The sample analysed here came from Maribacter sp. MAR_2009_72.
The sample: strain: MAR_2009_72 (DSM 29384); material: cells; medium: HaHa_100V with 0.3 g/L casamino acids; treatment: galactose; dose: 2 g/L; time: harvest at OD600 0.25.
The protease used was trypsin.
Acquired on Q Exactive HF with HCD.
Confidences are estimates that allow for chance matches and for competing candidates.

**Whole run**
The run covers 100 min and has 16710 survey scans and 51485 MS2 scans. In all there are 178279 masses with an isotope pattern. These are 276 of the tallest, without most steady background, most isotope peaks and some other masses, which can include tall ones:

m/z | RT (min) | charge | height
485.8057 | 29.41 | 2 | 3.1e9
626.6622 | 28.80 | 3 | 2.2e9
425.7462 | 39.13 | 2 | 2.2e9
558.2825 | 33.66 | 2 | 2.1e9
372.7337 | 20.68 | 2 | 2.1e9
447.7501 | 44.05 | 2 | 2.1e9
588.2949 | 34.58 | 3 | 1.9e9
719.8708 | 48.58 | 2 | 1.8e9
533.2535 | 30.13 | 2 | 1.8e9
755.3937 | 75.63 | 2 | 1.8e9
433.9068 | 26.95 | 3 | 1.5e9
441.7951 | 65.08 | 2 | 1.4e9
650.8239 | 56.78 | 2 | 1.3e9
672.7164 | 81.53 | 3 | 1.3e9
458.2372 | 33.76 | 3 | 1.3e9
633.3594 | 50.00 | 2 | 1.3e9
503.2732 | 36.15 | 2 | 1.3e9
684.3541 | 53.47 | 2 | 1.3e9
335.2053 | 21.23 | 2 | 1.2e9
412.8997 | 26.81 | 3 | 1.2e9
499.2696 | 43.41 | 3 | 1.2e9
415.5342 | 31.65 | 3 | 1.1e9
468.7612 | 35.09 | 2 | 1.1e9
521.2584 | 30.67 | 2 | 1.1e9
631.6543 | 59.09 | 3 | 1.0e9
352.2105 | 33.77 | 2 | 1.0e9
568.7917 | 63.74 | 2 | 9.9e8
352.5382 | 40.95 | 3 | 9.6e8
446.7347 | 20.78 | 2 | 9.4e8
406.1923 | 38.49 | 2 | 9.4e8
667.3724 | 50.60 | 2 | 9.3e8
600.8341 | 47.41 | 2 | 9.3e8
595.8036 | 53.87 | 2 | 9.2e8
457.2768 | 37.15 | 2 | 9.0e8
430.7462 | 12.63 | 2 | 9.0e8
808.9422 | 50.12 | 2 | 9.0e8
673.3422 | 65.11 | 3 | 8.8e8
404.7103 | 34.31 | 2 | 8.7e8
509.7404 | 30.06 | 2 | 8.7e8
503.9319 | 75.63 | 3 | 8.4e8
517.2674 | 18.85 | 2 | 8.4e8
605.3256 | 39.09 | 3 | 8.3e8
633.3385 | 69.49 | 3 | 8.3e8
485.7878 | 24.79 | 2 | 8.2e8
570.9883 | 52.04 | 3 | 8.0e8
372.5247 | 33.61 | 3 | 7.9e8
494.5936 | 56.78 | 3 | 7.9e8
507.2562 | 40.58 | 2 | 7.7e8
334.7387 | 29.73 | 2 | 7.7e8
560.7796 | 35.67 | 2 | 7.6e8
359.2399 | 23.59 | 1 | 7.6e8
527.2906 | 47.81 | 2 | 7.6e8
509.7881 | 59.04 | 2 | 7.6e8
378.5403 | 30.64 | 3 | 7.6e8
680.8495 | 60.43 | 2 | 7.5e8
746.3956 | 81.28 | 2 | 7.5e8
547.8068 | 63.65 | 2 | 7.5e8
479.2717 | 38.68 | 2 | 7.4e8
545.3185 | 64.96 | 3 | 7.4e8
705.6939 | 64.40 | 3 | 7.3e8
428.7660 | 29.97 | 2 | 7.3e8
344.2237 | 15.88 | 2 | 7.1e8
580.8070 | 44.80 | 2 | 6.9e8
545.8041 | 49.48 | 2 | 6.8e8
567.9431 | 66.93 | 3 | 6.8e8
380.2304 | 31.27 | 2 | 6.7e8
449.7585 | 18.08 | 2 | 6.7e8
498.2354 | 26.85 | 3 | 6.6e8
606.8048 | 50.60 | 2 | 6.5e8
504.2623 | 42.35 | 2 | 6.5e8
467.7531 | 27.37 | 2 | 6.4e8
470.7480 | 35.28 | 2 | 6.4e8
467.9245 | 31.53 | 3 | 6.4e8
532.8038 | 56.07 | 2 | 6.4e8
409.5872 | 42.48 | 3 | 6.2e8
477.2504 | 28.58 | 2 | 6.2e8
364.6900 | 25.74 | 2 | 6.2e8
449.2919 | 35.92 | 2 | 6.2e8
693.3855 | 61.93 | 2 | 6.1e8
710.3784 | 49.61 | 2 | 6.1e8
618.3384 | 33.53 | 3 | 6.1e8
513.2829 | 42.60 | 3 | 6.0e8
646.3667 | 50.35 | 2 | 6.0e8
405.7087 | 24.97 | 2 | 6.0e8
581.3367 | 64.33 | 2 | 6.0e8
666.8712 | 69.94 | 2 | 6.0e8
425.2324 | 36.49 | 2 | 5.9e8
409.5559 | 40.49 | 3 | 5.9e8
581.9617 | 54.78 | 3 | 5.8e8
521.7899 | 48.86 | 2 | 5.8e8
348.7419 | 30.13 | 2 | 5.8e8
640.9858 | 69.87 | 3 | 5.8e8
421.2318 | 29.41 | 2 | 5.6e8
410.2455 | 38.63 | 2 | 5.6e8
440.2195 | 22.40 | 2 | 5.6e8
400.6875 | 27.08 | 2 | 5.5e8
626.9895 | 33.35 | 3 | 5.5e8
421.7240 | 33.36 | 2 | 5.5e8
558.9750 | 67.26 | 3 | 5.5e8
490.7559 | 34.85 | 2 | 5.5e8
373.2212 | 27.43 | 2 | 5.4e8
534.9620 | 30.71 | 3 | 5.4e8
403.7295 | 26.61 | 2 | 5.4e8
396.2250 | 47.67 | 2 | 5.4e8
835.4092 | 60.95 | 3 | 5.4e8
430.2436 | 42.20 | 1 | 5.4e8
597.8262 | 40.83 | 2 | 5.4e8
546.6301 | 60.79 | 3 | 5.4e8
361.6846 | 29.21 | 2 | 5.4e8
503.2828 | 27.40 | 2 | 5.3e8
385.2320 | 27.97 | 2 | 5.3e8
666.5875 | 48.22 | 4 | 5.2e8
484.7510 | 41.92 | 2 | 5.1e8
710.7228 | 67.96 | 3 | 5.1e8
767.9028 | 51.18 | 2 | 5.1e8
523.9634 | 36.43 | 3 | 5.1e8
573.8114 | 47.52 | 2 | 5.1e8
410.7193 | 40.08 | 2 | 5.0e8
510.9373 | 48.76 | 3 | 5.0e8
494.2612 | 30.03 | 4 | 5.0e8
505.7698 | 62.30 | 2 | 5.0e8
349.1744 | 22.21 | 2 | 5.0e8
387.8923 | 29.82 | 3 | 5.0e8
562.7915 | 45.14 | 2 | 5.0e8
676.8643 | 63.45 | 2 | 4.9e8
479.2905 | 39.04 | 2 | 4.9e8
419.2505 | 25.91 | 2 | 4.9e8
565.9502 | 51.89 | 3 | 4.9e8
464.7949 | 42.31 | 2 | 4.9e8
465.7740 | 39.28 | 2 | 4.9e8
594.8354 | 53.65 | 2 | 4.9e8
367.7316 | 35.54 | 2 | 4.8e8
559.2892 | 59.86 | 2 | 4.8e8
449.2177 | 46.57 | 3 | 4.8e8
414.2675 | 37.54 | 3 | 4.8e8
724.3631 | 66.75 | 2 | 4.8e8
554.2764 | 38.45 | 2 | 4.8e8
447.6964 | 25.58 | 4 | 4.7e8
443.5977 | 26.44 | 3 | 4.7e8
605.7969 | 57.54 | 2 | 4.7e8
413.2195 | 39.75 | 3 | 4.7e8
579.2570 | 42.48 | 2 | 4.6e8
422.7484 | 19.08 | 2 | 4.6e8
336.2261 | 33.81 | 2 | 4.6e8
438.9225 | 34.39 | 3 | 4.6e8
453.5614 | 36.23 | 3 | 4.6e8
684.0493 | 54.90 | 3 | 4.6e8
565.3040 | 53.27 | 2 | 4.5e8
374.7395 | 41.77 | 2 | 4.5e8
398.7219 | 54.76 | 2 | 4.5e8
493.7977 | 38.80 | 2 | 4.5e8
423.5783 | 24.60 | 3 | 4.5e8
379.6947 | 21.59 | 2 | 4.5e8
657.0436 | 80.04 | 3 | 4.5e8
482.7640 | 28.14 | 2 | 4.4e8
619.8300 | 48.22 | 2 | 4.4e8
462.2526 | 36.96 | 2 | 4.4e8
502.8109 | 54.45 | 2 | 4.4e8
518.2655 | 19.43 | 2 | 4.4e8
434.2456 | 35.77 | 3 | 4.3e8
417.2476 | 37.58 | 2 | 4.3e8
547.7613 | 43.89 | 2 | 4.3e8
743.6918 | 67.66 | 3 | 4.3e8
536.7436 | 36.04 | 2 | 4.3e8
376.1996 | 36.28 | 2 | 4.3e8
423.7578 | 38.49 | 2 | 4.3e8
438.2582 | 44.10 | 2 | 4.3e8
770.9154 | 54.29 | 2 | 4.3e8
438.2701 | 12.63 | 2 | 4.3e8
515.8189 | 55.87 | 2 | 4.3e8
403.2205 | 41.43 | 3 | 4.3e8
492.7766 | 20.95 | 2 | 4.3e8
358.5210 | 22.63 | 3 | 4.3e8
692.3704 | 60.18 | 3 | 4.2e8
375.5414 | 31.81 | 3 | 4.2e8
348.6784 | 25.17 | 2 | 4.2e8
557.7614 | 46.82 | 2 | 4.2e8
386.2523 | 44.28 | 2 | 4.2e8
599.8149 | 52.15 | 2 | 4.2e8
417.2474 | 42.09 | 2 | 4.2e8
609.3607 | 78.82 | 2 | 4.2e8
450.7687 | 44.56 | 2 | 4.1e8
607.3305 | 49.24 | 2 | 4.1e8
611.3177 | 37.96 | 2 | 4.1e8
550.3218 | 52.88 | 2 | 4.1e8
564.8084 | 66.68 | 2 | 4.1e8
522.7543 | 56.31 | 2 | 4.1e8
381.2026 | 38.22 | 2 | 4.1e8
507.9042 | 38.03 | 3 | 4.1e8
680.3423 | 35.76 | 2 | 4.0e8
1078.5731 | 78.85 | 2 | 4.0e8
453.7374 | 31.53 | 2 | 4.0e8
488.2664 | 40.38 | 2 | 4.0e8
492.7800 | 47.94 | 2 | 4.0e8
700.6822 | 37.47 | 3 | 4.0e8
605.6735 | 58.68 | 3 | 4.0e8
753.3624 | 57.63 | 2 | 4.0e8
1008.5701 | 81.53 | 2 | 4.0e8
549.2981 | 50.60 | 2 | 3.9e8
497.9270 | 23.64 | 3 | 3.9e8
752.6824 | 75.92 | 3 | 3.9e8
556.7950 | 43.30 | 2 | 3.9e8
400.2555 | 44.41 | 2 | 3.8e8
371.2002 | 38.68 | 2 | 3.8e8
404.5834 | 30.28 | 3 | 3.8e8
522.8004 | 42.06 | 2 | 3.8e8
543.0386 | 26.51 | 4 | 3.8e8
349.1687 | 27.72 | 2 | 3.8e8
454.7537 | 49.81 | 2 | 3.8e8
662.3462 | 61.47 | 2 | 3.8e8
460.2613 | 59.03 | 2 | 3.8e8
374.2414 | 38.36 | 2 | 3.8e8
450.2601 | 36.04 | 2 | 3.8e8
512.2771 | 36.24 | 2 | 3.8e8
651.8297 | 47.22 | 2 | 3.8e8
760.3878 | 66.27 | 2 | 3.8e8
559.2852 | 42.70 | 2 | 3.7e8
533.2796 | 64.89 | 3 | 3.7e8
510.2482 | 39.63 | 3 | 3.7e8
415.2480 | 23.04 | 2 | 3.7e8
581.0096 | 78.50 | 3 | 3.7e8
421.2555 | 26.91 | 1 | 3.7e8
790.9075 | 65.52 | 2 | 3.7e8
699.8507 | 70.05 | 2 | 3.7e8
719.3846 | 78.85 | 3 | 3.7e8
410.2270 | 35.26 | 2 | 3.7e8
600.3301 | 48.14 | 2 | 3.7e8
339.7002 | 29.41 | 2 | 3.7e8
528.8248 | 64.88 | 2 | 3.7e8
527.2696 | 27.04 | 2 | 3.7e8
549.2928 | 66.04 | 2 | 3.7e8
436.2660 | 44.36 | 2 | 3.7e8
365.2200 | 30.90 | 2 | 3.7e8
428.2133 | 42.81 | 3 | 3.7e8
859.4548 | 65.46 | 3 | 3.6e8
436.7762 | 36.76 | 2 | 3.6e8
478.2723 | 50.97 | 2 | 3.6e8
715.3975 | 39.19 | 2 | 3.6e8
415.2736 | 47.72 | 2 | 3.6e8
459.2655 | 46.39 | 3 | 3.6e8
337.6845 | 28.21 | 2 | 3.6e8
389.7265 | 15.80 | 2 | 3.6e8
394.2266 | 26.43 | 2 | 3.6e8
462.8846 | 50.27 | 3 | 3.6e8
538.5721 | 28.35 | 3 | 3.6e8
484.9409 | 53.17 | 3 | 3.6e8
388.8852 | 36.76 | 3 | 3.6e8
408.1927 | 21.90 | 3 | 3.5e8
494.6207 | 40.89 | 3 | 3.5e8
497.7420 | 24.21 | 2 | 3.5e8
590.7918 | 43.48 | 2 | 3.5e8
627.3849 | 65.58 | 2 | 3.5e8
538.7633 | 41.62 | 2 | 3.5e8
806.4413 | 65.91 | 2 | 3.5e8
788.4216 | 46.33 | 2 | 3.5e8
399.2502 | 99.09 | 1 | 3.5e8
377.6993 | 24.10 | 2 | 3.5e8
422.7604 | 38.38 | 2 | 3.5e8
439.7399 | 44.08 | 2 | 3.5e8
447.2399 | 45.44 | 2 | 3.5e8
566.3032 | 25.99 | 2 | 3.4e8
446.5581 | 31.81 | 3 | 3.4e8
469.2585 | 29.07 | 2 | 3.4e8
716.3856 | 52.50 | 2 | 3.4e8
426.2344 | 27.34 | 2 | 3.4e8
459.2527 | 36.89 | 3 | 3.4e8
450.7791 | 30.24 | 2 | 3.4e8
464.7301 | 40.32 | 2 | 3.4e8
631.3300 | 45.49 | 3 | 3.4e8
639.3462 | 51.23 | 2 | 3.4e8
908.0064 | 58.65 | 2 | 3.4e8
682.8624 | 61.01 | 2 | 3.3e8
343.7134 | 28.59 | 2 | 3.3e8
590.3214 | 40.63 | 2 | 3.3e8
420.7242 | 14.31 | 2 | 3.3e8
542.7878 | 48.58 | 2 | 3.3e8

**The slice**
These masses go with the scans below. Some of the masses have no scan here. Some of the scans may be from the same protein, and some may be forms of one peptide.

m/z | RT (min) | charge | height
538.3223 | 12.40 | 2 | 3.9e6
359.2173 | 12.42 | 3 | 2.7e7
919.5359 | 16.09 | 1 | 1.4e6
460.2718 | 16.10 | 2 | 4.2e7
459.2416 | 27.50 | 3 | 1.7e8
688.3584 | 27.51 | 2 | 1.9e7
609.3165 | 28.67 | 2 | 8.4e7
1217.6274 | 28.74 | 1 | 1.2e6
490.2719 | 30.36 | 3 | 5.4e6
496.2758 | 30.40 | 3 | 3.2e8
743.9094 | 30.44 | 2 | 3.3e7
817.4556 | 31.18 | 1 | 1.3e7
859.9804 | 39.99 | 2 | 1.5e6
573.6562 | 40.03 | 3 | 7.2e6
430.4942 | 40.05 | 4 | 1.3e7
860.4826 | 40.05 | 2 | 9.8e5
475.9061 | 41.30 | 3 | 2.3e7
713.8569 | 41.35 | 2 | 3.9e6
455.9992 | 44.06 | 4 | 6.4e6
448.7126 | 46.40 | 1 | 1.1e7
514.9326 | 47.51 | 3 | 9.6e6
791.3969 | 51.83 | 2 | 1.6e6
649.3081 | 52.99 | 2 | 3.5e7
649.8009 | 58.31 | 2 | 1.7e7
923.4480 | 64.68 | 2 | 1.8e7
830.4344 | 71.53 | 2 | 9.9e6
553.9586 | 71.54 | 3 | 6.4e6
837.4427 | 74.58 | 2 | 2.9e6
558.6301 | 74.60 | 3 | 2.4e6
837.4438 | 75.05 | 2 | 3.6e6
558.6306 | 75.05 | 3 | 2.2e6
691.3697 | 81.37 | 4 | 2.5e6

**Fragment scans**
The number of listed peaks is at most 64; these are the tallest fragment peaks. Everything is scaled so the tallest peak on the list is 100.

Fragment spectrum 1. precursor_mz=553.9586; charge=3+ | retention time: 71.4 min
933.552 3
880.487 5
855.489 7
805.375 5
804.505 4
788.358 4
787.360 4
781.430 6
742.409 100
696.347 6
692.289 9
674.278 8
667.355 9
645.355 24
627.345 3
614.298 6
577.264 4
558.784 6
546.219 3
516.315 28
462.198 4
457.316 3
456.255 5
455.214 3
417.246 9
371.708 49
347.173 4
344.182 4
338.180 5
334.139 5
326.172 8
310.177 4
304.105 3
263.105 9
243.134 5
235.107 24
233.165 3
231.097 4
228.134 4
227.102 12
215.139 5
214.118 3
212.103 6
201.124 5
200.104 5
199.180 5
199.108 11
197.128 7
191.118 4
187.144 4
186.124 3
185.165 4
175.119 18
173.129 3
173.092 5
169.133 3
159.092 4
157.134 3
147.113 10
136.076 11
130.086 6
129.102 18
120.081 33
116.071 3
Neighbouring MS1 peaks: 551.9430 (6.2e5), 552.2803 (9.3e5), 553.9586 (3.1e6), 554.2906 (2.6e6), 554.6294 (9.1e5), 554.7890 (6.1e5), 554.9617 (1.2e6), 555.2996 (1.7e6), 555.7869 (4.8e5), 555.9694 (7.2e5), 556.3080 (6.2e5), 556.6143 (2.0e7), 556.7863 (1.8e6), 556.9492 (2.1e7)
Peptide call: DFAQTELLPEVIER 0.99
Peak annotations:
immonium F 120.081
y1 175.119
internal PE-CO 199.108
internal AQ 200.104
internal EL-CO 215.139
internal PE 227.102
internal TE 231.097
a2 235.107
internal EL 243.134
b2 263.105
internal PEV 326.172
b3 334.139
internal TEL 344.182
internal FAQ 347.173
y6^2+ 371.708
y3 417.246
b4 462.198
y4 516.315
b5-NH3 546.219
y5-H2O 627.345
y5 645.355
b6-H2O 674.278
b6 692.289
y6 742.409
b7-H2O 787.360
b7 805.375
y7 855.489

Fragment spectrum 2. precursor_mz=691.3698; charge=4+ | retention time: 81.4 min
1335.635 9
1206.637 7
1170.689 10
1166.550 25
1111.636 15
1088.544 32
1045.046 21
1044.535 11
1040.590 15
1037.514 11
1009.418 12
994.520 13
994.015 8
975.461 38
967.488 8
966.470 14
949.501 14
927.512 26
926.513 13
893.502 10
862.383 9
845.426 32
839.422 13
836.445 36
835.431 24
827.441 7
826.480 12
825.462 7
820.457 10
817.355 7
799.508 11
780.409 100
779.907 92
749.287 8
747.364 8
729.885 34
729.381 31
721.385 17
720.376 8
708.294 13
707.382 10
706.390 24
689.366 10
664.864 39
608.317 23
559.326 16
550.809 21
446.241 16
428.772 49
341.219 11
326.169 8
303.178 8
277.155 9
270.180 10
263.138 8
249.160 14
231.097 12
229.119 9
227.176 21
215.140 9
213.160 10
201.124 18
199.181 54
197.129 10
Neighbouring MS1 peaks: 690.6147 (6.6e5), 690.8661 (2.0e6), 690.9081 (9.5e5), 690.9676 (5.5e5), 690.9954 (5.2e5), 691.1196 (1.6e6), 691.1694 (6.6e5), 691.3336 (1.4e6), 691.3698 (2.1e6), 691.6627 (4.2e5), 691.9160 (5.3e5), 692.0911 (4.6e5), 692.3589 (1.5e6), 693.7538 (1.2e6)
Peptide call: LLDSDKTSDILTELDEDVREAILR via the M+3 peak 0.99
Peak annotations:
a2 199.181
b2 227.176
y7^2+ 428.772
y9^2+ 550.809
y10^2+ 608.317
y11^2+ 664.864
y12^2+ 729.381
y12^2+ iso1 729.885
y13^2+ 779.907
y13^2+ iso1 780.409
y14-H2O^2+ 827.441
y14^2+ 836.445
b9 975.461
y17^2+ 994.015
y17^2+ iso1 994.520
y18^2+ 1044.535
y18^2+ iso1 1045.046
b10 1088.544

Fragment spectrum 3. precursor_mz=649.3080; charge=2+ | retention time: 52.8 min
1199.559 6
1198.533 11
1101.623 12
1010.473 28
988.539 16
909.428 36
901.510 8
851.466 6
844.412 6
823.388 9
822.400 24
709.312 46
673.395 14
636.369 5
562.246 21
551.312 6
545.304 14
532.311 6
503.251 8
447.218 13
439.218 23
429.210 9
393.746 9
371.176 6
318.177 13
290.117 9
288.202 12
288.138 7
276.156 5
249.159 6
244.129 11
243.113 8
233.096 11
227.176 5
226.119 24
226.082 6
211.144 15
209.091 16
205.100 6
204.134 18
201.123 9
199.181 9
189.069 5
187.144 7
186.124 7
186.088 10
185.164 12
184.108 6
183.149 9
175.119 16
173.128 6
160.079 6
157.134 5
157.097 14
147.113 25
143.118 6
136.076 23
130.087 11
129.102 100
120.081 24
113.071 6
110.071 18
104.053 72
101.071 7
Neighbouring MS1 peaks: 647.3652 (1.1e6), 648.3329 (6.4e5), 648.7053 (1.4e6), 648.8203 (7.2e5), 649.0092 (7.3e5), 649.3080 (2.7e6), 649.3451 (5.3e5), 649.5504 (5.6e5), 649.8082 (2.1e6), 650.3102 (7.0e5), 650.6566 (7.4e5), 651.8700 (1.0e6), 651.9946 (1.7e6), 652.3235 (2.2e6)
Peptide call: VGMTSIFDENGK 0.99
Peak annotations:
immonium M 104.053
immonium F 120.081
a2 129.102
y1-NH3 130.087
y1 147.113
b2 157.097
internal SI-CO 173.128
y2-H2O 186.124
internal GM 189.069
internal SI 201.123
y2 204.134
internal MT-CO 205.100
internal MT 233.096
b3 288.138
internal GMT 290.117
y3 318.177
b4-H2O 371.176
y4-H2O 429.210
y4 447.218
y5 562.246
y6 709.312
y7 822.400
y8 909.428
y9 1010.473
y11 1198.533

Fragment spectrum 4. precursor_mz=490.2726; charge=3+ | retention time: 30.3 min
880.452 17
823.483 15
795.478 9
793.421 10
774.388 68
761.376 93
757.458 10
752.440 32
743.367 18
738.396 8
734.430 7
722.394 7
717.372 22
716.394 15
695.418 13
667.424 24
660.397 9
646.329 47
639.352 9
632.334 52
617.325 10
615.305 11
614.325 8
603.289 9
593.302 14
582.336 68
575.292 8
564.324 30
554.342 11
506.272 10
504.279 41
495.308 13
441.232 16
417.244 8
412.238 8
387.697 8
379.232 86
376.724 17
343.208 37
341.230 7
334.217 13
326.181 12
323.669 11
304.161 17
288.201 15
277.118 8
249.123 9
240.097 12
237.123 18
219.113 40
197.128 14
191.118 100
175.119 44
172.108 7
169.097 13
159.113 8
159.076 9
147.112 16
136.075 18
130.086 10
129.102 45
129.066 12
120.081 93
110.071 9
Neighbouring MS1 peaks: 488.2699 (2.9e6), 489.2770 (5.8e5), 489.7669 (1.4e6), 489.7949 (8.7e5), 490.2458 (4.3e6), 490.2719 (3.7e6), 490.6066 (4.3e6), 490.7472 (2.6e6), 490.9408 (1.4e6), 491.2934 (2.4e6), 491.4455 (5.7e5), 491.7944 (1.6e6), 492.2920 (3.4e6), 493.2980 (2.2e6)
Peptide call: LRAPGSIGAAS[Dehydrated]YPAR 0.75
Peak annotations:
immonium Y 136.075
y3^2+ 172.108
y1 175.119
y6^2+ 323.669
y3-NH3 326.181
b3 341.230
y3 343.208
b8^2+ 376.724
y8^2+ 387.697
b9^2+ 412.238
b5 495.308
y4 506.272
a6 554.342
b6-H2O 564.324
y5 575.292
b6 582.336
y6 646.329
a7 667.424
b7 695.418
y7 717.372
b8-H2O 734.430
b8 752.440
y8 774.388
a9 795.478
b9 823.483

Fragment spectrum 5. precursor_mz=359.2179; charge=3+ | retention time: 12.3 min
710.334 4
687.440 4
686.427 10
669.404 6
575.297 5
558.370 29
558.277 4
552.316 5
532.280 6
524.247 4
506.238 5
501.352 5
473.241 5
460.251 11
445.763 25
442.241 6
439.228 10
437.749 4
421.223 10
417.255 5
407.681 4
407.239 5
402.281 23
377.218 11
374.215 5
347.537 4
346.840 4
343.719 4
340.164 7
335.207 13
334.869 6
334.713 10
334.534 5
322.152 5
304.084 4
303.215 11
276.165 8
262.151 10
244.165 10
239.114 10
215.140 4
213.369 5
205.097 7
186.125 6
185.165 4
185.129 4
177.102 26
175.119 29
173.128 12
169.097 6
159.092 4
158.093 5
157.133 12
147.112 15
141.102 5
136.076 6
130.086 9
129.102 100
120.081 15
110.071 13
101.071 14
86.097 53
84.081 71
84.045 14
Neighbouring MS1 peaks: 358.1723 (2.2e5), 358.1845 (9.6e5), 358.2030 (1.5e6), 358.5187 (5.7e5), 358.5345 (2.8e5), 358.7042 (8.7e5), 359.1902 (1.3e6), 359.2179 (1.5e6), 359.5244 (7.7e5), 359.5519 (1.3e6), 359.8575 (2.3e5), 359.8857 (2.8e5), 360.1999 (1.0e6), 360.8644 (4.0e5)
Peptide call: GKGFQGVVKR 0.99
Peak annotations:
immonium Q-NH3 84.045
immonium K-NH3 84.081
immonium Q 101.071
immonium F 120.081
y1-NH3 158.093
b2-NH3 169.097
y1 175.119
b2 186.125
y2 303.215
y6-NH3^2+ 335.207
y6^2+ 343.719
y3 402.281
y7^2+ 417.255
y8^2+ 445.763
y4 501.352
b6-NH3 558.277
y5 558.370
b6 575.297
y6-NH3 669.404
y6 686.427

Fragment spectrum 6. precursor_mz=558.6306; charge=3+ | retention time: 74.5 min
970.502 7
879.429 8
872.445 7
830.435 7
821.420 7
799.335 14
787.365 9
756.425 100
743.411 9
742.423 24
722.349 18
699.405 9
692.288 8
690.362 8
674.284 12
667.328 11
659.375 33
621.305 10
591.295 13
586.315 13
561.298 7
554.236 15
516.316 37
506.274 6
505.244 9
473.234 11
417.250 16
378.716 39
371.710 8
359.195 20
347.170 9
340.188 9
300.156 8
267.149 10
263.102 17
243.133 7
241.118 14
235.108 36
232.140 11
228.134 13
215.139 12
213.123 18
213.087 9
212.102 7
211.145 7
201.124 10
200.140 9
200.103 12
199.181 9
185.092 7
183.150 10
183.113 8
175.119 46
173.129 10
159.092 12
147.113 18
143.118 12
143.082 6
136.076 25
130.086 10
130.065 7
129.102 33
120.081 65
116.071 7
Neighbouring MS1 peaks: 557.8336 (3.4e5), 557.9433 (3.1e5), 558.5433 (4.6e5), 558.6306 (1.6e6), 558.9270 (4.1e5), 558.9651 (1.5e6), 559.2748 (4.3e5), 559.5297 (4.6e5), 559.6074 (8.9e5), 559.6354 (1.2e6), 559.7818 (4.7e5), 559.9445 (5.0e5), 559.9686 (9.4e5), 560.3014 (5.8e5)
Relative to scan 1, this peptide measures about 14.02 Da heavier. Recurring here: scan 1's b2, b6, y1, y3 and y4. Moved by the same mass, divided by the ion's charge: that scan's y5 to 659.375, y6 to 756.425, y6^2+ to 378.716.
Peptide call: DFAQTELLPE[Methyl]VIER 0.90
Peak annotations:
immonium F 120.081
y1 175.119
internal LP-CO 183.150
internal AQ 200.103
internal LP 211.145
internal PE[Methyl]-CO 213.123
internal EL-CO 215.139
a2 235.108
internal PE[Methyl] 241.118
internal EL 243.133
b2 263.102
internal PE[Methyl]V 340.188
internal FAQ 347.170
y6^2+ 378.716
y3 417.250
y4 516.316
y5 659.375
b6-H2O 674.284
b6 692.288
y6 756.425
b7-H2O 787.365

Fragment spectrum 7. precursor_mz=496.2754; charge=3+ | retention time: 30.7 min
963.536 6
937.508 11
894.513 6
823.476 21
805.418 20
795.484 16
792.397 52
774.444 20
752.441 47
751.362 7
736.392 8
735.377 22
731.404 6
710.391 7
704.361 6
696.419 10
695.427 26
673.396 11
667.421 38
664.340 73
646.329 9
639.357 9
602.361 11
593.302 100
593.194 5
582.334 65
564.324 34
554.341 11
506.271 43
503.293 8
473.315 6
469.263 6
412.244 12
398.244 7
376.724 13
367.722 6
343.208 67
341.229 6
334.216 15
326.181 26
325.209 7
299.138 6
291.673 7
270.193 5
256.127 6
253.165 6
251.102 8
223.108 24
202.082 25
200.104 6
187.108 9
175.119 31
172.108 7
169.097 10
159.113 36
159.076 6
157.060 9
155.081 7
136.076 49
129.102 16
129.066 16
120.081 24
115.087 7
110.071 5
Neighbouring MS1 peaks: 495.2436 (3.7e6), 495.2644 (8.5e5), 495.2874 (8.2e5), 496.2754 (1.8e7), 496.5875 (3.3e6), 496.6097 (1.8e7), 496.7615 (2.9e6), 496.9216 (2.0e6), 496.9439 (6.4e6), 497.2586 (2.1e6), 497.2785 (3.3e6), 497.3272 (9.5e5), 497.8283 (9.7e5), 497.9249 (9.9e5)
Peptide call: LRAPGSIGAASYPAR 0.99
Peak annotations:
internal GA 129.066
immonium Y 136.076
internal PG 155.081
internal AS 159.076
internal AP 169.097
y3^2+ 172.108
y1 175.119
internal GAA 200.104
internal SY-CO 223.108
internal SY 251.102
b2-NH3 253.165
b2 270.193
b6^2+ 291.673
y3-NH3 326.181
b3 341.229
y3 343.208
b8-H2O^2+ 367.722
b8^2+ 376.724
b9^2+ 412.244
y4 506.271
a6 554.341
b6-H2O 564.324
b6 582.334
y5 593.302
y6-H2O 646.329
y6 664.340
y7 735.377
b8 752.441
y8 792.397
a9 795.484
b9 823.476
b10 894.513
b11-H2O 963.536
Probably co-isolated: SNVSYYTAEGLKR (3+, m/z 496.59): b2 202.082, y5 602.361, y6 673.396, y7 774.444, y8 937.508

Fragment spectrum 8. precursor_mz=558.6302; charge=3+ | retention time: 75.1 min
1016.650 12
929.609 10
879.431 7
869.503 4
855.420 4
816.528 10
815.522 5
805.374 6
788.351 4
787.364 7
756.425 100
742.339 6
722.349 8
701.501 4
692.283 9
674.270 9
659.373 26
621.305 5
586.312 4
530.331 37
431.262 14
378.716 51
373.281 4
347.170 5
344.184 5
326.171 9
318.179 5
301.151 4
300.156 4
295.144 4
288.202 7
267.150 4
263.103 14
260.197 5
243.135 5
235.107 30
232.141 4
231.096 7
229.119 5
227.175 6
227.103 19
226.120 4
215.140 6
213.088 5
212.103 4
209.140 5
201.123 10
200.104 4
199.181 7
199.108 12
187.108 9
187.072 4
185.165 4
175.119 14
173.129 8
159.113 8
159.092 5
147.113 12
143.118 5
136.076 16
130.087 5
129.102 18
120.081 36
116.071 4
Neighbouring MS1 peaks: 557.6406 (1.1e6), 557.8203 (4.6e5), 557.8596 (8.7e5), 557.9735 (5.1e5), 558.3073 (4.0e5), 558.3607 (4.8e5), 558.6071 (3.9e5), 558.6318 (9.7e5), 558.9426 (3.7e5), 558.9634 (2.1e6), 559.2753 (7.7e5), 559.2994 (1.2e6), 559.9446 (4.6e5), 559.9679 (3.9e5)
The same precursor as scan 6. A modification may sit on another residue here, which would move the fragments between the two sites. Recurring here: that scan's b2, b6, y1, y5, y6 and y6^2+.
Peptide call: DFAQTELLPEVIE[Methyl]R 0.90
Peak annotations:
immonium F 120.081
y1 175.119
internal PE-CO 199.108
internal LL-CO 199.181
internal AQ 200.104
internal EV-CO 201.123
internal TE-H2O 213.088
internal EL-CO 215.140
internal PE 227.103
internal LL 227.175
internal EV 229.119
internal TE 231.096
a2 235.107
internal EL 243.135
b2 263.103
y2-NH3 301.151
y2 318.179
internal PEV 326.171
internal TEL 344.184
internal FAQ 347.170
y6^2+ 378.716
y3 431.262
y4 530.331
y5 659.373
b6 692.283
y6 756.425
b7-H2O 787.364
b7-NH3 788.351
b7 805.374
y7 869.503

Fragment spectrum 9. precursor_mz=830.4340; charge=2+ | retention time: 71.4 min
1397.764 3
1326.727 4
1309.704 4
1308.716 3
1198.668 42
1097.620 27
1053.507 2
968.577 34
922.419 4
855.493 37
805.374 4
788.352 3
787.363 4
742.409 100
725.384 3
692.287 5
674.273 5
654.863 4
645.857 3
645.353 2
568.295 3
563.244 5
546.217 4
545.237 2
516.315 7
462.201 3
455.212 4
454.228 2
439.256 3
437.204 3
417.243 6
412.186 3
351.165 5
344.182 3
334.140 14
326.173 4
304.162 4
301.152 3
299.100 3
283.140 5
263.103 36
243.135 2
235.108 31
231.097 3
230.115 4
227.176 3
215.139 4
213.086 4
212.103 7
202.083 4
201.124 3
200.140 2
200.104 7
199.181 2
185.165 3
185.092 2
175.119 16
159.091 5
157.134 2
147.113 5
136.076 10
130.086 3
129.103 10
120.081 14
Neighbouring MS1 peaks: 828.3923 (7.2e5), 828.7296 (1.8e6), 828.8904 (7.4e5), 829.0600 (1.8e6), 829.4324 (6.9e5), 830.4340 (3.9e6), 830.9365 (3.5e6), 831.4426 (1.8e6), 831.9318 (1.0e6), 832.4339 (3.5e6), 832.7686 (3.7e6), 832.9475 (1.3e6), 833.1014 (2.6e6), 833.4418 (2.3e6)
The same neutral mass as scan 1, at another charge and at about the same time. Recurring here: that scan's b6, b7, y1, y3, y4, y5, y6 and y7.
Peptide call: DFAQTELLPEVIER 0.99
Peak annotations:
immonium F 120.081
y1 175.119
internal LL-CO 199.181
internal AQ 200.104
internal QT-H2O 212.103
internal TE-H2O 213.086
internal EL-CO 215.139
internal LL 227.176
internal QT 230.115
internal TE 231.097
a2 235.108
internal EL 243.135
b2 263.103
internal AQT-H2O 283.140
internal AQT 301.152
y2 304.162
internal PEV 326.173
b3 334.140
internal TEL 344.182
y3 417.243
internal LPEV 439.256
b4 462.201
y4 516.315
b5-H2O 545.237
b5-NH3 546.217
b5 563.244
internal PEVIE 568.295
y5 645.353
y11-H2O^2+ 654.863
b6-H2O 674.273
b6 692.287
y6-NH3 725.384
y6 742.409
b7-H2O 787.363
b7-NH3 788.352
b7 805.374
y7 855.493
y8 968.577
y9 1097.620
y10 1198.668
y11-H2O 1308.716
y11-NH3 1309.704
y11 1326.727
y12 1397.764

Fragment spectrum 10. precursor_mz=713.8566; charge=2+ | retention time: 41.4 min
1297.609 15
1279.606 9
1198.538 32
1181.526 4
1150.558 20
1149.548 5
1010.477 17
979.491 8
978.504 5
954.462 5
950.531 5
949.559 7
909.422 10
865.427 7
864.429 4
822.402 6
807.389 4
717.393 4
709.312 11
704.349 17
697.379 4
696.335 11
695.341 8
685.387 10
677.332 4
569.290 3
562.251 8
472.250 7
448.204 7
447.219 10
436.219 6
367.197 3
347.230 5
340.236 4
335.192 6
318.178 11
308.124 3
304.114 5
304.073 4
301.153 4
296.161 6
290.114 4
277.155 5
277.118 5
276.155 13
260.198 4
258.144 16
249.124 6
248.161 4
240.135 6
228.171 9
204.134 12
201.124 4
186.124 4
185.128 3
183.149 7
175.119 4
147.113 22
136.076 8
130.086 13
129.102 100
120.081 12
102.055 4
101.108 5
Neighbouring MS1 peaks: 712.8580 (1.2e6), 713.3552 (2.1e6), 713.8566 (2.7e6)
Peptide call: KVGMTSIFDENGK via the M+1 peak 0.99
Peak annotations:
a1 101.108
immonium E 102.055
immonium F 120.081
y1-H2O 129.102
y1-NH3 130.086
y1 147.113
y2-H2O 186.124
internal SI 201.124
y2 204.134
b2 228.171
internal GMT 290.114
y3-NH3 301.153
y3 318.178
y4 447.219
y5 562.251
prec-H2O^2+ 704.349
y6 709.312
b7 717.393
y7 822.402
y8 909.422
b9 979.491
y9 1010.477
y11-NH3 1181.526
y11 1198.538
b12 1279.606
y12 1297.609

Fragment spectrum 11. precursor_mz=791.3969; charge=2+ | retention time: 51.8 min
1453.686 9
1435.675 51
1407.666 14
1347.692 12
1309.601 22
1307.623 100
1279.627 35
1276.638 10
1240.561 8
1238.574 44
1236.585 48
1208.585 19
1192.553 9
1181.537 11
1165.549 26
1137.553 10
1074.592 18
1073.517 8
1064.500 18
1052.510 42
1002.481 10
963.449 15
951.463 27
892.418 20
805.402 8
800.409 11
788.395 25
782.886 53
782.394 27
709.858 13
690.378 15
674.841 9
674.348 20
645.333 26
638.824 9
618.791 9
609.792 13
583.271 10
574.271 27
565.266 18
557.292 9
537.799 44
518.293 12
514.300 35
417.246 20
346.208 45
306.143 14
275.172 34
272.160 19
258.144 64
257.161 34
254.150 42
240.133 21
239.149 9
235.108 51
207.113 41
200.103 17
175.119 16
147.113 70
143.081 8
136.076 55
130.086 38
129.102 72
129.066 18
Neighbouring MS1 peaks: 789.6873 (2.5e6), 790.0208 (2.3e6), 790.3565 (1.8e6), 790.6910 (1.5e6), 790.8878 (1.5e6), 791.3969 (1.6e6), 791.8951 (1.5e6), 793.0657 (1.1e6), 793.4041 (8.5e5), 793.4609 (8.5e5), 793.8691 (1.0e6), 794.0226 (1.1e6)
Peptide call: YAASDLRDATTAAQK 0.99
Peak annotations:
y1-H2O 129.102
y1-NH3 130.086
immonium Y 136.076
internal AA 143.081
y1 147.113
internal AQ 200.103
a2 207.113
b2 235.108
y2-H2O 257.161
y2-NH3 258.144
y2 275.172
b3 306.143
y3 346.208
y4 417.246
y5 518.293
y10^2+ 537.799
b11-H2O^2+ 574.271
b11^2+ 583.271
b12-H2O^2+ 609.792
b12^2+ 618.791
y12^2+ 638.824
y13^2+ 674.348
y7 690.378
y14^2+ 709.858
prec-H2O^2+ 782.394
prec-NH3^2+ 782.886
y8 805.402
b8 892.418
b9 963.449
b10 1064.500
y10 1074.592
a11 1137.553
b11 1165.549
a12 1208.585
b12 1236.585
y12 1276.638
a13 1279.627
b13 1307.623
y13 1347.692
b14 1435.675

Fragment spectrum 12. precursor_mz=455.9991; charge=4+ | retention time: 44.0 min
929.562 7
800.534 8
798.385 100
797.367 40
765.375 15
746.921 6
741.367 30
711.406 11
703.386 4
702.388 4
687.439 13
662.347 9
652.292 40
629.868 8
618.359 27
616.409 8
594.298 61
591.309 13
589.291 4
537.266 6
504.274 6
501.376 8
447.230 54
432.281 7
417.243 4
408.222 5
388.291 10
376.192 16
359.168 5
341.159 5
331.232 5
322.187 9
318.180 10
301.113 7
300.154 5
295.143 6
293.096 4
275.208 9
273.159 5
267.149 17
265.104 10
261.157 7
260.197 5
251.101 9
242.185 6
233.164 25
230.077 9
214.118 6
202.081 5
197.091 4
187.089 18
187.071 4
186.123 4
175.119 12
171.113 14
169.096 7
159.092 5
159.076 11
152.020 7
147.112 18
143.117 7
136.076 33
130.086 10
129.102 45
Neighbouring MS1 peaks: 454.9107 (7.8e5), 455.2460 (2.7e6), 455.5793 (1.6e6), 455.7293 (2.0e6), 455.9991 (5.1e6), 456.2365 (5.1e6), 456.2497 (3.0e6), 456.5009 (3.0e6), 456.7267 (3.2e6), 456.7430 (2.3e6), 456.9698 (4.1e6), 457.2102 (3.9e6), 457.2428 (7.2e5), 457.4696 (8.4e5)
Peptide call: VNDAYSNKEIADLLKK 0.50 or VNDAYSNKEIADILKK 0.50
These differ only by I and L, which have the same mass.
Peak annotations (best match):
y1-H2O 129.102
y1-NH3 130.086
immonium Y 136.076
y1 147.112
a2 186.123
b2-NH3 197.091
b2 214.118
y2 275.208
internal IAD 300.154
internal NDA 301.113
y3 388.291
y4 501.376
y5 616.409
y11^2+ 629.868
b12-NH3^2+ 652.292
y6 687.439
y12^2+ 711.406
y13^2+ 746.921
b14-NH3^2+ 765.375
y8 929.562

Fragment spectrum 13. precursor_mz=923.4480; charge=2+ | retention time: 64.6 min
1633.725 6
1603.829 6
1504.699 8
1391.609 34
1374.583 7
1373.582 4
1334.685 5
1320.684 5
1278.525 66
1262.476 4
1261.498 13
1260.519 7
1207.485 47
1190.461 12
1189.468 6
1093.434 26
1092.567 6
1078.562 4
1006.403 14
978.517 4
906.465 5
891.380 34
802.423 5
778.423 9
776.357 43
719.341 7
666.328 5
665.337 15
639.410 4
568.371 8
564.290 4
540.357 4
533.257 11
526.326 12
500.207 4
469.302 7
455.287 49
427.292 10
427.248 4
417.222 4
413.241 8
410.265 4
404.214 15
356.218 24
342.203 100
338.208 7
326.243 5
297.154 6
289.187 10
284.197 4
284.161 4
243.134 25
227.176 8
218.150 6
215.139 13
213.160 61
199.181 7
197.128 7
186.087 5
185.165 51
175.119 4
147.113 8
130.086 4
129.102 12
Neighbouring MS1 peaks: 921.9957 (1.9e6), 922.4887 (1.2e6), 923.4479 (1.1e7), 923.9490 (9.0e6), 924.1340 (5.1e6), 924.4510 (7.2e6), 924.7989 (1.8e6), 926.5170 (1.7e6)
Peptide call: unassigned

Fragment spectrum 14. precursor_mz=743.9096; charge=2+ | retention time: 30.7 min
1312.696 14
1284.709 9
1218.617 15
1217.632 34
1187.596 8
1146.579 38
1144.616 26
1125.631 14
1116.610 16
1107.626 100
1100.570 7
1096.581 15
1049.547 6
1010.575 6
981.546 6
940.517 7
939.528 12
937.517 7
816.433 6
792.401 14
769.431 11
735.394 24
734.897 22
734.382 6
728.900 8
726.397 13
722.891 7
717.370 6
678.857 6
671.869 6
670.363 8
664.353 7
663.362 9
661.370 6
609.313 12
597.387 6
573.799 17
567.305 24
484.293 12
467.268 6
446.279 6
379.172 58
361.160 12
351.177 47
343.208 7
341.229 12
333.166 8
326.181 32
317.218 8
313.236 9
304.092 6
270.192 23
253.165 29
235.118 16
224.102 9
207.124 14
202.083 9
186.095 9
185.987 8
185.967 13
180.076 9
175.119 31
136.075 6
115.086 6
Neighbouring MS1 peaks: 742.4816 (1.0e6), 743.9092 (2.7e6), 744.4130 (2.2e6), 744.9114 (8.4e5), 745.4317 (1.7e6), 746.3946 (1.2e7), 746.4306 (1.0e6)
The same neutral mass as scan 7, in a different charge state and at about the same time. The peaks in common include that scan's b2, b3, y1, y3, y6 and y8.
Peptide call: LRAPGSIGAASYPAR 0.99
Peak annotations:
immonium Y 136.075
y1 175.119
b2-NH3 253.165
b2 270.192
a3 313.236
y3-NH3 326.181
b3 341.229
y3 343.208
y12^2+ 573.799
y13^2+ 609.313
y6 664.353
y14-NH3^2+ 678.857
y7-H2O 717.370
prec-H2O^2+ 734.897
prec-NH3^2+ 735.394
y8 792.401
b11 981.546
y11 1049.547
a12 1116.610
b12 1144.616
y12 1146.579
y13 1217.632
a14 1284.709
b14 1312.696

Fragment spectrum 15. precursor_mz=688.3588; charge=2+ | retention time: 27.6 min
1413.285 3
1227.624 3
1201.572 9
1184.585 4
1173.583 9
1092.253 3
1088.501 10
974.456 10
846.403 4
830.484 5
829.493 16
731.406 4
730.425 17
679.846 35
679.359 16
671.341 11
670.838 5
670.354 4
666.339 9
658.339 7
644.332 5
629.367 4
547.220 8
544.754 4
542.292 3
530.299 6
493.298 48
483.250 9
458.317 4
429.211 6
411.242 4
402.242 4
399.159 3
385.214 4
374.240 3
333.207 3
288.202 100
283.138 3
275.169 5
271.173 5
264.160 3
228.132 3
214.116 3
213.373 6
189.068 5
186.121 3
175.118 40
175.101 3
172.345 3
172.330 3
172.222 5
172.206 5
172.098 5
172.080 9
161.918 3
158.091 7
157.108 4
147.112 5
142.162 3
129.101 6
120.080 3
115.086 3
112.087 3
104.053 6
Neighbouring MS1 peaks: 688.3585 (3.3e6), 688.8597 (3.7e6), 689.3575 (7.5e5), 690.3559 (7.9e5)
Peptide call: MGSDRVTVQNLR 0.99
Peak annotations:
immonium M 104.053
immonium R-NH3 112.087
y1-H2O 157.108
y1-NH3 158.091
y1 175.118
b2 189.068
internal VQ 228.132
y2-NH3 271.173
y2 288.202
y3-NH3 385.214
y3 402.242
y8^2+ 493.298
y4 530.299
y9-NH3^2+ 542.292
b10^2+ 544.754
b5 547.220
y5 629.367
prec-H2O^2+ 679.359
prec-NH3^2+ 679.846
y6 730.425
y7 829.493
b8 846.403
b9 974.456
b10 1088.501
b11-NH3 1184.585
b11 1201.572
y11-NH3 1227.624

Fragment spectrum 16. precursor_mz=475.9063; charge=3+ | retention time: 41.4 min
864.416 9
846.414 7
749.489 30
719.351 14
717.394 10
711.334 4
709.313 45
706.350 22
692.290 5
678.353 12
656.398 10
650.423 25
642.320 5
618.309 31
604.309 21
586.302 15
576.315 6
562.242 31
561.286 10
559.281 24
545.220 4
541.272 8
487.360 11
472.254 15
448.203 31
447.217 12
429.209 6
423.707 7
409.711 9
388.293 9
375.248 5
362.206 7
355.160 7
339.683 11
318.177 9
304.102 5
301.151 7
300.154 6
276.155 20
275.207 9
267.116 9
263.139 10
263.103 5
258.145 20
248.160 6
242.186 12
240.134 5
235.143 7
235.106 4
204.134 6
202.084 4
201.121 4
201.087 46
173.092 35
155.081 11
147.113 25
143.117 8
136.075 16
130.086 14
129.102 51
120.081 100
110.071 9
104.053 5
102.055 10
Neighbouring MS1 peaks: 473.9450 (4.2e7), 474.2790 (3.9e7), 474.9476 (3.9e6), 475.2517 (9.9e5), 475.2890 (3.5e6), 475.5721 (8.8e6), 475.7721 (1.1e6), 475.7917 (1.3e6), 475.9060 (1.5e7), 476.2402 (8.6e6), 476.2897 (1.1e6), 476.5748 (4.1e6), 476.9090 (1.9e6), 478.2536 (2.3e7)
Compared with scan 3, this peptide measures about 128.10 Da heavier. Shared peaks include that scan's y1, y2, y3, y4, y5 and y6.
Peptide call: KVGMTSIFDENGK 0.99
Peak annotations:
immonium E 102.055
immonium M 104.053
immonium F 120.081
y1-H2O 129.102
y1-NH3 130.086
y1 147.113
y2 204.134
y3-NH3 301.151
y3 318.177
y6^2+ 355.160
y4-H2O 429.209
y4 447.217
y5-NH3 545.220
y5 562.242
a6 576.315
b6-H2O 586.302
b6 604.309
y6-NH3 692.290
y6 709.313
b7 717.394

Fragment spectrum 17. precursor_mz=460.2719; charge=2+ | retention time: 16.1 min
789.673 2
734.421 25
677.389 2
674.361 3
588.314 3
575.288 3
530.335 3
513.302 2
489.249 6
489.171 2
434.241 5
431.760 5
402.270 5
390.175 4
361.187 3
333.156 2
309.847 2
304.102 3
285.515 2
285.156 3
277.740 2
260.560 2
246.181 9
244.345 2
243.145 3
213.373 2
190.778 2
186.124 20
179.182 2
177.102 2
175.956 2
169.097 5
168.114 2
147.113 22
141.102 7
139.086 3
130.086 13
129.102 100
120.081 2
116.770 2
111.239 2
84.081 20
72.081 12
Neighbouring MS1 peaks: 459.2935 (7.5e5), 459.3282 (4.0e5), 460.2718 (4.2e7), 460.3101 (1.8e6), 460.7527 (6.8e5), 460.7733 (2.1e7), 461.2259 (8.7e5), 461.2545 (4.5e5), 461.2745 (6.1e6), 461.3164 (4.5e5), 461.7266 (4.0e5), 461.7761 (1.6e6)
Against scan 5, this peptide measures about 156.10 Da lighter. Shared peaks include that scan's b2 and b6. Shifted by that mass: scan 5's y2 to 147.113 (y1 here), y3 to 246.181 (y2 here), y5 to 402.270 (y4 here), y6 to 530.335 (y5 here).
Peptide call: GKGFQGVVK 0.99
Peak annotations:
immonium V 72.081
immonium K-NH3 84.081
immonium F 120.081
y1-H2O 129.102
y1-NH3 130.086
y1 147.113
b2-H2O 168.114
b2-NH3 169.097
b2 186.124
b3 243.145
y2 246.181
internal QGV 285.156
internal GFQ 333.156
internal GFQG 390.175
y4 402.270
y8^2+ 431.760
y5-NH3 513.302
y5 530.335
b6 575.288
b7 674.361
y6 677.389
y7 734.421

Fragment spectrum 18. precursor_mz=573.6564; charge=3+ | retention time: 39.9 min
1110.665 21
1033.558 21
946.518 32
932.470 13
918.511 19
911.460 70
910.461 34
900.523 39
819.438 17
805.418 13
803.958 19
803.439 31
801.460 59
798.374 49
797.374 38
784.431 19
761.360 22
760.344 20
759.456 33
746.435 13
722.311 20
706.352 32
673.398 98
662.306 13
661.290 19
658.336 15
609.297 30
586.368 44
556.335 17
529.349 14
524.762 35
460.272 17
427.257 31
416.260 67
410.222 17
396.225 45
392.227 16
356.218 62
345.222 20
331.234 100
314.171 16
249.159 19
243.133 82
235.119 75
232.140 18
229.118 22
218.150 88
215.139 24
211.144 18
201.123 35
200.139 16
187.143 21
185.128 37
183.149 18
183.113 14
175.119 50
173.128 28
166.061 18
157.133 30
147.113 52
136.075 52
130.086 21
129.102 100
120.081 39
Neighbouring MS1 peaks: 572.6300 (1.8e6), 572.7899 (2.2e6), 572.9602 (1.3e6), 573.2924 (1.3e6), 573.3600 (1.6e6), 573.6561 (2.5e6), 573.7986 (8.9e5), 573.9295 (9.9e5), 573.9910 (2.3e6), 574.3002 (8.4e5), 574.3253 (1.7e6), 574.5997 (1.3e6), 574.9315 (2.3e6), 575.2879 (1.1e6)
Peptide call: IDKDHPLVQSGIALGR 0.99
Peak annotations:
y1 175.119
a2 201.123
b2 229.118
y2 232.140
y3 345.222
y8-H2O^2+ 392.227
b7^2+ 410.222
y4 416.260
y5 529.349
y6 586.368
b5 609.297
y7 673.398
b6 706.352
y8-NH3 784.431
y8 801.460
y15^2+ 803.439
b7 819.438
y9 900.523
b8 918.511
y11 1110.665

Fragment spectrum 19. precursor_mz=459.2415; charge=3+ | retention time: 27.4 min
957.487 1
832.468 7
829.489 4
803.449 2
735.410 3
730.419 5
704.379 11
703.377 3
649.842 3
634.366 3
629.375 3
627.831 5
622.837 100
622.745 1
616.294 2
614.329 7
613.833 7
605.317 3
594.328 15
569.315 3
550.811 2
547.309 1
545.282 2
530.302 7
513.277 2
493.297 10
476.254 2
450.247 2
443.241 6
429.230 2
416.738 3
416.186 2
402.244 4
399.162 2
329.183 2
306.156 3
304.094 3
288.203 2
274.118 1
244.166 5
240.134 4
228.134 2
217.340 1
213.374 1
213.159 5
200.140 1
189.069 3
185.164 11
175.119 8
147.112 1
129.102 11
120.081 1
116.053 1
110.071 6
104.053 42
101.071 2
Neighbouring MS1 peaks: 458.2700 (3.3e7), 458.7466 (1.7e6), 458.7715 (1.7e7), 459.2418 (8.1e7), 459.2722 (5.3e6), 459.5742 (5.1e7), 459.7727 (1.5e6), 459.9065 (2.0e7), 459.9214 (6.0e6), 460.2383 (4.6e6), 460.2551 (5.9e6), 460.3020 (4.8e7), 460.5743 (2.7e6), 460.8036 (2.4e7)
The same neutral mass as scan 15, at another charge and at about the same time. The peaks in common include scan 15's y1, y2, y3, y4, y5, y6, y7 and y8^2+.
Peptide call: MGSDRVTVQNLR 0.99
Peak annotations:
immonium Q 101.071
immonium M 104.053
y1 175.119
b2 189.069
internal VQ-CO 200.140
internal VQ 228.134
b5^2+ 274.118
y2 288.203
internal TVQ 329.183
y3 402.244
internal GSDR 416.186
y8^2+ 493.297
y4-NH3 513.277
y4 530.302
y9^2+ 550.811
y10^2+ 594.328
y11-H2O^2+ 613.833
y11-NH3^2+ 614.329
y11^2+ 622.837
y5 629.375
y6 730.419
y7 829.489

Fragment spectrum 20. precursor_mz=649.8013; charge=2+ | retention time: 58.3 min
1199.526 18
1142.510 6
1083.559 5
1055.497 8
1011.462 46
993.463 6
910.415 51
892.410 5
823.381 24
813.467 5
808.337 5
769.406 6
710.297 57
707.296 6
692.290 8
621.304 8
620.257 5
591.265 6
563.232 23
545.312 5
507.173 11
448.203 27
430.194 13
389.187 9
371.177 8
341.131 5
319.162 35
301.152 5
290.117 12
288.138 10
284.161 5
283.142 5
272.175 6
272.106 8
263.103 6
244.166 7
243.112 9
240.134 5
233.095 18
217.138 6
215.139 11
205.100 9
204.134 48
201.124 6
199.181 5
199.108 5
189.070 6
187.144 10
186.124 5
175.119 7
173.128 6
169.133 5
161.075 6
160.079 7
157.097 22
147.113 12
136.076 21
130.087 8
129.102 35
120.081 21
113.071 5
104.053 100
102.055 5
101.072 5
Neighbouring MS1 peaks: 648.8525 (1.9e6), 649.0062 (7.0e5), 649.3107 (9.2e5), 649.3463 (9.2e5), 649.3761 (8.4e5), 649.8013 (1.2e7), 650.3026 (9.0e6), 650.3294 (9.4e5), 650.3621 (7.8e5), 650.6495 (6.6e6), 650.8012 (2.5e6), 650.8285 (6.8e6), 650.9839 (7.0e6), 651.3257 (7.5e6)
Relative to scan 3, the neutral mass is about 0.99 Da heavier. Shared peaks include scan 3's b2, b3, y1 and y2. Shifted by that mass: scan 3's y3 to 319.162, y4 to 448.203, y5 to 563.232, y6 to 710.297, y7 to 823.381.
Peptide call: VGMTSIFDEN[Deamidated]GK 0.99
Peak annotations:
immonium E 102.055
immonium M 104.053
immonium F 120.081
a2 129.102
y1-NH3 130.087
y1 147.113
b2 157.097
internal GM-CO 161.075
internal SI-CO 173.128
y2-H2O 186.124
internal GM 189.070
internal SI 201.124
y2 204.134
internal MT-CO 205.100
internal MT 233.095
internal FD 263.103
internal GMT-H2O 272.106
b3 288.138
internal GMT 290.117
y3-H2O 301.152
y3 319.162
b4-H2O 371.177
b4 389.187
y4-H2O 430.194
y4 448.203
internal FDEN[Deamidated] 507.173
y5 563.232
y11-H2O^2+ 591.265
y6-H2O 692.290
y6 710.297
y7 823.381
y8-H2O 892.410
y8 910.415
y9 1011.462
y10 1142.510
y11 1199.526

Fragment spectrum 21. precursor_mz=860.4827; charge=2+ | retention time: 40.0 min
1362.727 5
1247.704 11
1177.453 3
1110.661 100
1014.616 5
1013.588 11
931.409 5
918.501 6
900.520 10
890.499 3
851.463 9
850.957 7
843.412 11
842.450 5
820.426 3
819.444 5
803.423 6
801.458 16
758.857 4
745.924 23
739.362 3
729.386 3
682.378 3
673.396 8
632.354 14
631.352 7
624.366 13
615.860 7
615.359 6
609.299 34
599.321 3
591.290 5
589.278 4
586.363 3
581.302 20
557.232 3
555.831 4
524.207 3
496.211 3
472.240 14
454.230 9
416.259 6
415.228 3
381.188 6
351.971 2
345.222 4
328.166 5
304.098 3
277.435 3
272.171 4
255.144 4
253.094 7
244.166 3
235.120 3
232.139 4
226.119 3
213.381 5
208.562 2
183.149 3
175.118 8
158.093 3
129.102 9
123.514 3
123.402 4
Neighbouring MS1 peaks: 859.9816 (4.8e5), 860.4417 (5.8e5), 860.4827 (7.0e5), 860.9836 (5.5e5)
Peptide call: IDKDHPLVQSGIALGR via the M+1 peak 0.99
Peak annotations:
y1-NH3 158.093
y1 175.118
y2 232.139
internal HP 235.120
internal DH 253.094
y3 345.222
internal KDH 381.188
y4 416.259
b4-H2O 454.230
b4 472.240
internal DKDH 496.211
y11^2+ 555.831
a5 581.302
y6 586.363
b5-H2O 591.290
b5 609.299
y12-H2O^2+ 615.359
y12-NH3^2+ 615.860
y12^2+ 624.366
y7 673.396
y14^2+ 745.924
y8 801.458
y15^2+ 803.423
b7 819.444
prec-NH3^2+ 851.463
y9 900.520
b8 918.501
y11 1110.661
y12 1247.704
y13 1362.727

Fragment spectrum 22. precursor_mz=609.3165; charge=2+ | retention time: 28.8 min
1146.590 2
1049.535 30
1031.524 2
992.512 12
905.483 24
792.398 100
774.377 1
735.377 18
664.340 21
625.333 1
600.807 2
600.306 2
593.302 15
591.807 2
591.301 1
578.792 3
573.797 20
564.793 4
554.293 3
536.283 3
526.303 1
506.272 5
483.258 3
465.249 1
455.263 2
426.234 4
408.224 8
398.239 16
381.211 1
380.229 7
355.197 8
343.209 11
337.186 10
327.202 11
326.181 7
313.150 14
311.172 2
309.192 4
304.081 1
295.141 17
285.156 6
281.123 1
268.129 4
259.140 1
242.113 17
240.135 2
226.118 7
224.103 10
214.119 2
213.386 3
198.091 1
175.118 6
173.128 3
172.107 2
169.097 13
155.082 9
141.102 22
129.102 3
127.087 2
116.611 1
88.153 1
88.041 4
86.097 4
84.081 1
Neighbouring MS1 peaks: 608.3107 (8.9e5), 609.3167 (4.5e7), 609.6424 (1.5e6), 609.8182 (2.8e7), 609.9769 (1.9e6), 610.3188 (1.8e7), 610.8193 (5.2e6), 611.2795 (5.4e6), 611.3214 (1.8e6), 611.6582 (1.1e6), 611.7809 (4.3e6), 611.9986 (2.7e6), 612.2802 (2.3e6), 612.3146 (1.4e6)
Against scan 7, this peptide measures about 269.19 Da lighter. Recurring here: that scan's y1, y3, y4, y5, y6, y7 and y8. Moved by the same mass: scan 7's b6 to 313.150 (b4 here), b8 to 483.258 (b6 here), b9 to 554.293 (b7 here), b10 to 625.333 (b8 here).
Peptide call: APGSIGAASYPAR 0.99
Peak annotations:
immonium L/I 86.097
internal PG-CO 127.087
a2 141.102
internal PG 155.082
b2 169.097
y1 175.118
internal PGS-H2O 224.103
b3 226.118
internal PGS 242.113
a4 285.156
b4-H2O 295.141
b4 313.150
y3-NH3 326.181
y3 343.209
internal PGSI 355.197
a5 398.239
b5-H2O 408.224
b5 426.234
a6 455.263
b6-H2O 465.249
b6 483.258
y4 506.272
b7-H2O 536.283
b7 554.293
y12-H2O^2+ 564.793
y12^2+ 573.797
y5 593.302
prec-H2O^2+ 600.306
prec-NH3^2+ 600.807
b8 625.333
y6 664.340
y7 735.377
y8 792.398
y9 905.483
y10 992.512
y11-H2O 1031.524
y11 1049.535
y12 1146.590

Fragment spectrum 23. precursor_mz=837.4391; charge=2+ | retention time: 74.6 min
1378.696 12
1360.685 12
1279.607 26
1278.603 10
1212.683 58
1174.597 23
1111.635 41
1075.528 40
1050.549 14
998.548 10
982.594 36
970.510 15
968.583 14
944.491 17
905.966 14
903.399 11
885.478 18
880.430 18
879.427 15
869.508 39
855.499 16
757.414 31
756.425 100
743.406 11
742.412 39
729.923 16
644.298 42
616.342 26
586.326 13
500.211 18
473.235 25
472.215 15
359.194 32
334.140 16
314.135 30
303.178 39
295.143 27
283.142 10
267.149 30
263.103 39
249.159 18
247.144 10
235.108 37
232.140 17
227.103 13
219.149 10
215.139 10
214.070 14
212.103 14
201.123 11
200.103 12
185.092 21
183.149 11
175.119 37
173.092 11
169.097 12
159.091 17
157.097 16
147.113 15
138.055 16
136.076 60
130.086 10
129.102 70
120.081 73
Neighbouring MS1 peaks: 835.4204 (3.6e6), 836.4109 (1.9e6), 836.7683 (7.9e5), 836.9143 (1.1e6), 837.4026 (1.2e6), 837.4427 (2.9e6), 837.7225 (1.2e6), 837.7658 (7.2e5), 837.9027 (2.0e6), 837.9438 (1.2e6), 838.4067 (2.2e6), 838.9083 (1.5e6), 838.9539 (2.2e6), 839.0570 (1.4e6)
Peptide call: DFAQTELLPE[Methyl]VIER 0.40 or DFAQTELLPEVIE[Methyl]R 0.40
The fragments leave the site open.
Peak annotations (best match):
immonium F 120.081
y1 175.119
a2 235.108
b2 263.103
b3 334.140
y6 756.425
y7 869.508
y8 982.594
y9 1111.635
y10 1212.683

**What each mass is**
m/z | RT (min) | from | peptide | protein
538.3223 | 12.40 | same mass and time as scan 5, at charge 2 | GKGFQGVVKR | rplC
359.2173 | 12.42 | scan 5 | GKGFQGVVKR | rplC
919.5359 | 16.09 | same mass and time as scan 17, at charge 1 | GKGFQGVVK | rplC
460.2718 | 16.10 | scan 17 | GKGFQGVVK | rplC
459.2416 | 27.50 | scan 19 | MGSDRVTVQNLR | rplC
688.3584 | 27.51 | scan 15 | MGSDRVTVQNLR | rplC
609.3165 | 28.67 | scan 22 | APGSIGAASYPAR | rplC
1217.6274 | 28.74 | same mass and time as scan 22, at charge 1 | APGSIGAASYPAR | rplC
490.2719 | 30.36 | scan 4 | LRAPGSIGAAS[Dehydrated]YPAR (uncertain) | rplC, if the peptide is right
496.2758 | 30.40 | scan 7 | LRAPGSIGAASYPAR | rplC
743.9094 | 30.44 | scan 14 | LRAPGSIGAASYPAR | rplC
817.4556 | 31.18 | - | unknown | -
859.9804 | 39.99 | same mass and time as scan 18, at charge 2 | IDKDHPLVQSGIALGR | Acetylornithine deacetylase (A0ABY0V052)
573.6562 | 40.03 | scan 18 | IDKDHPLVQSGIALGR | Acetylornithine deacetylase (A0ABY0V052)
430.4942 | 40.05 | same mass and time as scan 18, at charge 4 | IDKDHPLVQSGIALGR | Acetylornithine deacetylase (A0ABY0V052)
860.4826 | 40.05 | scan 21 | IDKDHPLVQSGIALGR via the M+1 peak | Acetylornithine deacetylase (A0ABY0V052)
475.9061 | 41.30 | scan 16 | KVGMTSIFDENGK | rplC
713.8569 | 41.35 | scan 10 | KVGMTSIFDENGK via the M+1 peak | rplC
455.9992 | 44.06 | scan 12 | VNDAYSNKEIADLLKK (I or L uncertain) | Acetylornithine deacetylase (A0ABY0V052)
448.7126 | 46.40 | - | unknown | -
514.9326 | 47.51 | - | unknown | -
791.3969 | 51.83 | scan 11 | YAASDLRDATTAAQK | -
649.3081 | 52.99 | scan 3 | VGMTSIFDENGK | rplC
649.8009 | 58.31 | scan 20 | VGMTSIFDEN[Deamidated]GK | rplC
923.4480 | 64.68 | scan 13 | unknown | -
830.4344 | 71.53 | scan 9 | DFAQTELLPEVIER | -
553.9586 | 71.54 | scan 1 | DFAQTELLPEVIER | -
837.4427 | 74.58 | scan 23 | DFAQTELLPE[Methyl]VIER (site uncertain) | -
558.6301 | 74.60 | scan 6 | DFAQTELLPE[Methyl]VIER | -
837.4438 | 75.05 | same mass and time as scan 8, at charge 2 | DFAQTELLPEVIE[Methyl]R | -
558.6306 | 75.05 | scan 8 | DFAQTELLPEVIE[Methyl]R | -
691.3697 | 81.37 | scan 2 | LLDSDKTSDILTELDEDVREAILR via the M+3 peak | -

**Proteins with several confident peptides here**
- Scans 3, 5, 7, 10, 14, 15, 16, 17, 19, 20 and 22: 7 peptides of Large ribosomal subunit protein uL3 (rplC, A0ABU7INT0, Maribacter cobaltidurans). These scans cover residues 8-20, 114-123, 140-154 and 165-176 of its 207 residues. Scan 4 may belong here too.
- Scans 12, 18 and 21: 2 peptides of Acetylornithine deacetylase (SAMN05192545_3859, A0ABY0V052, Maribacter dokdonensis). These scans cover residues 249-264 and 282-297 of its 357 residues.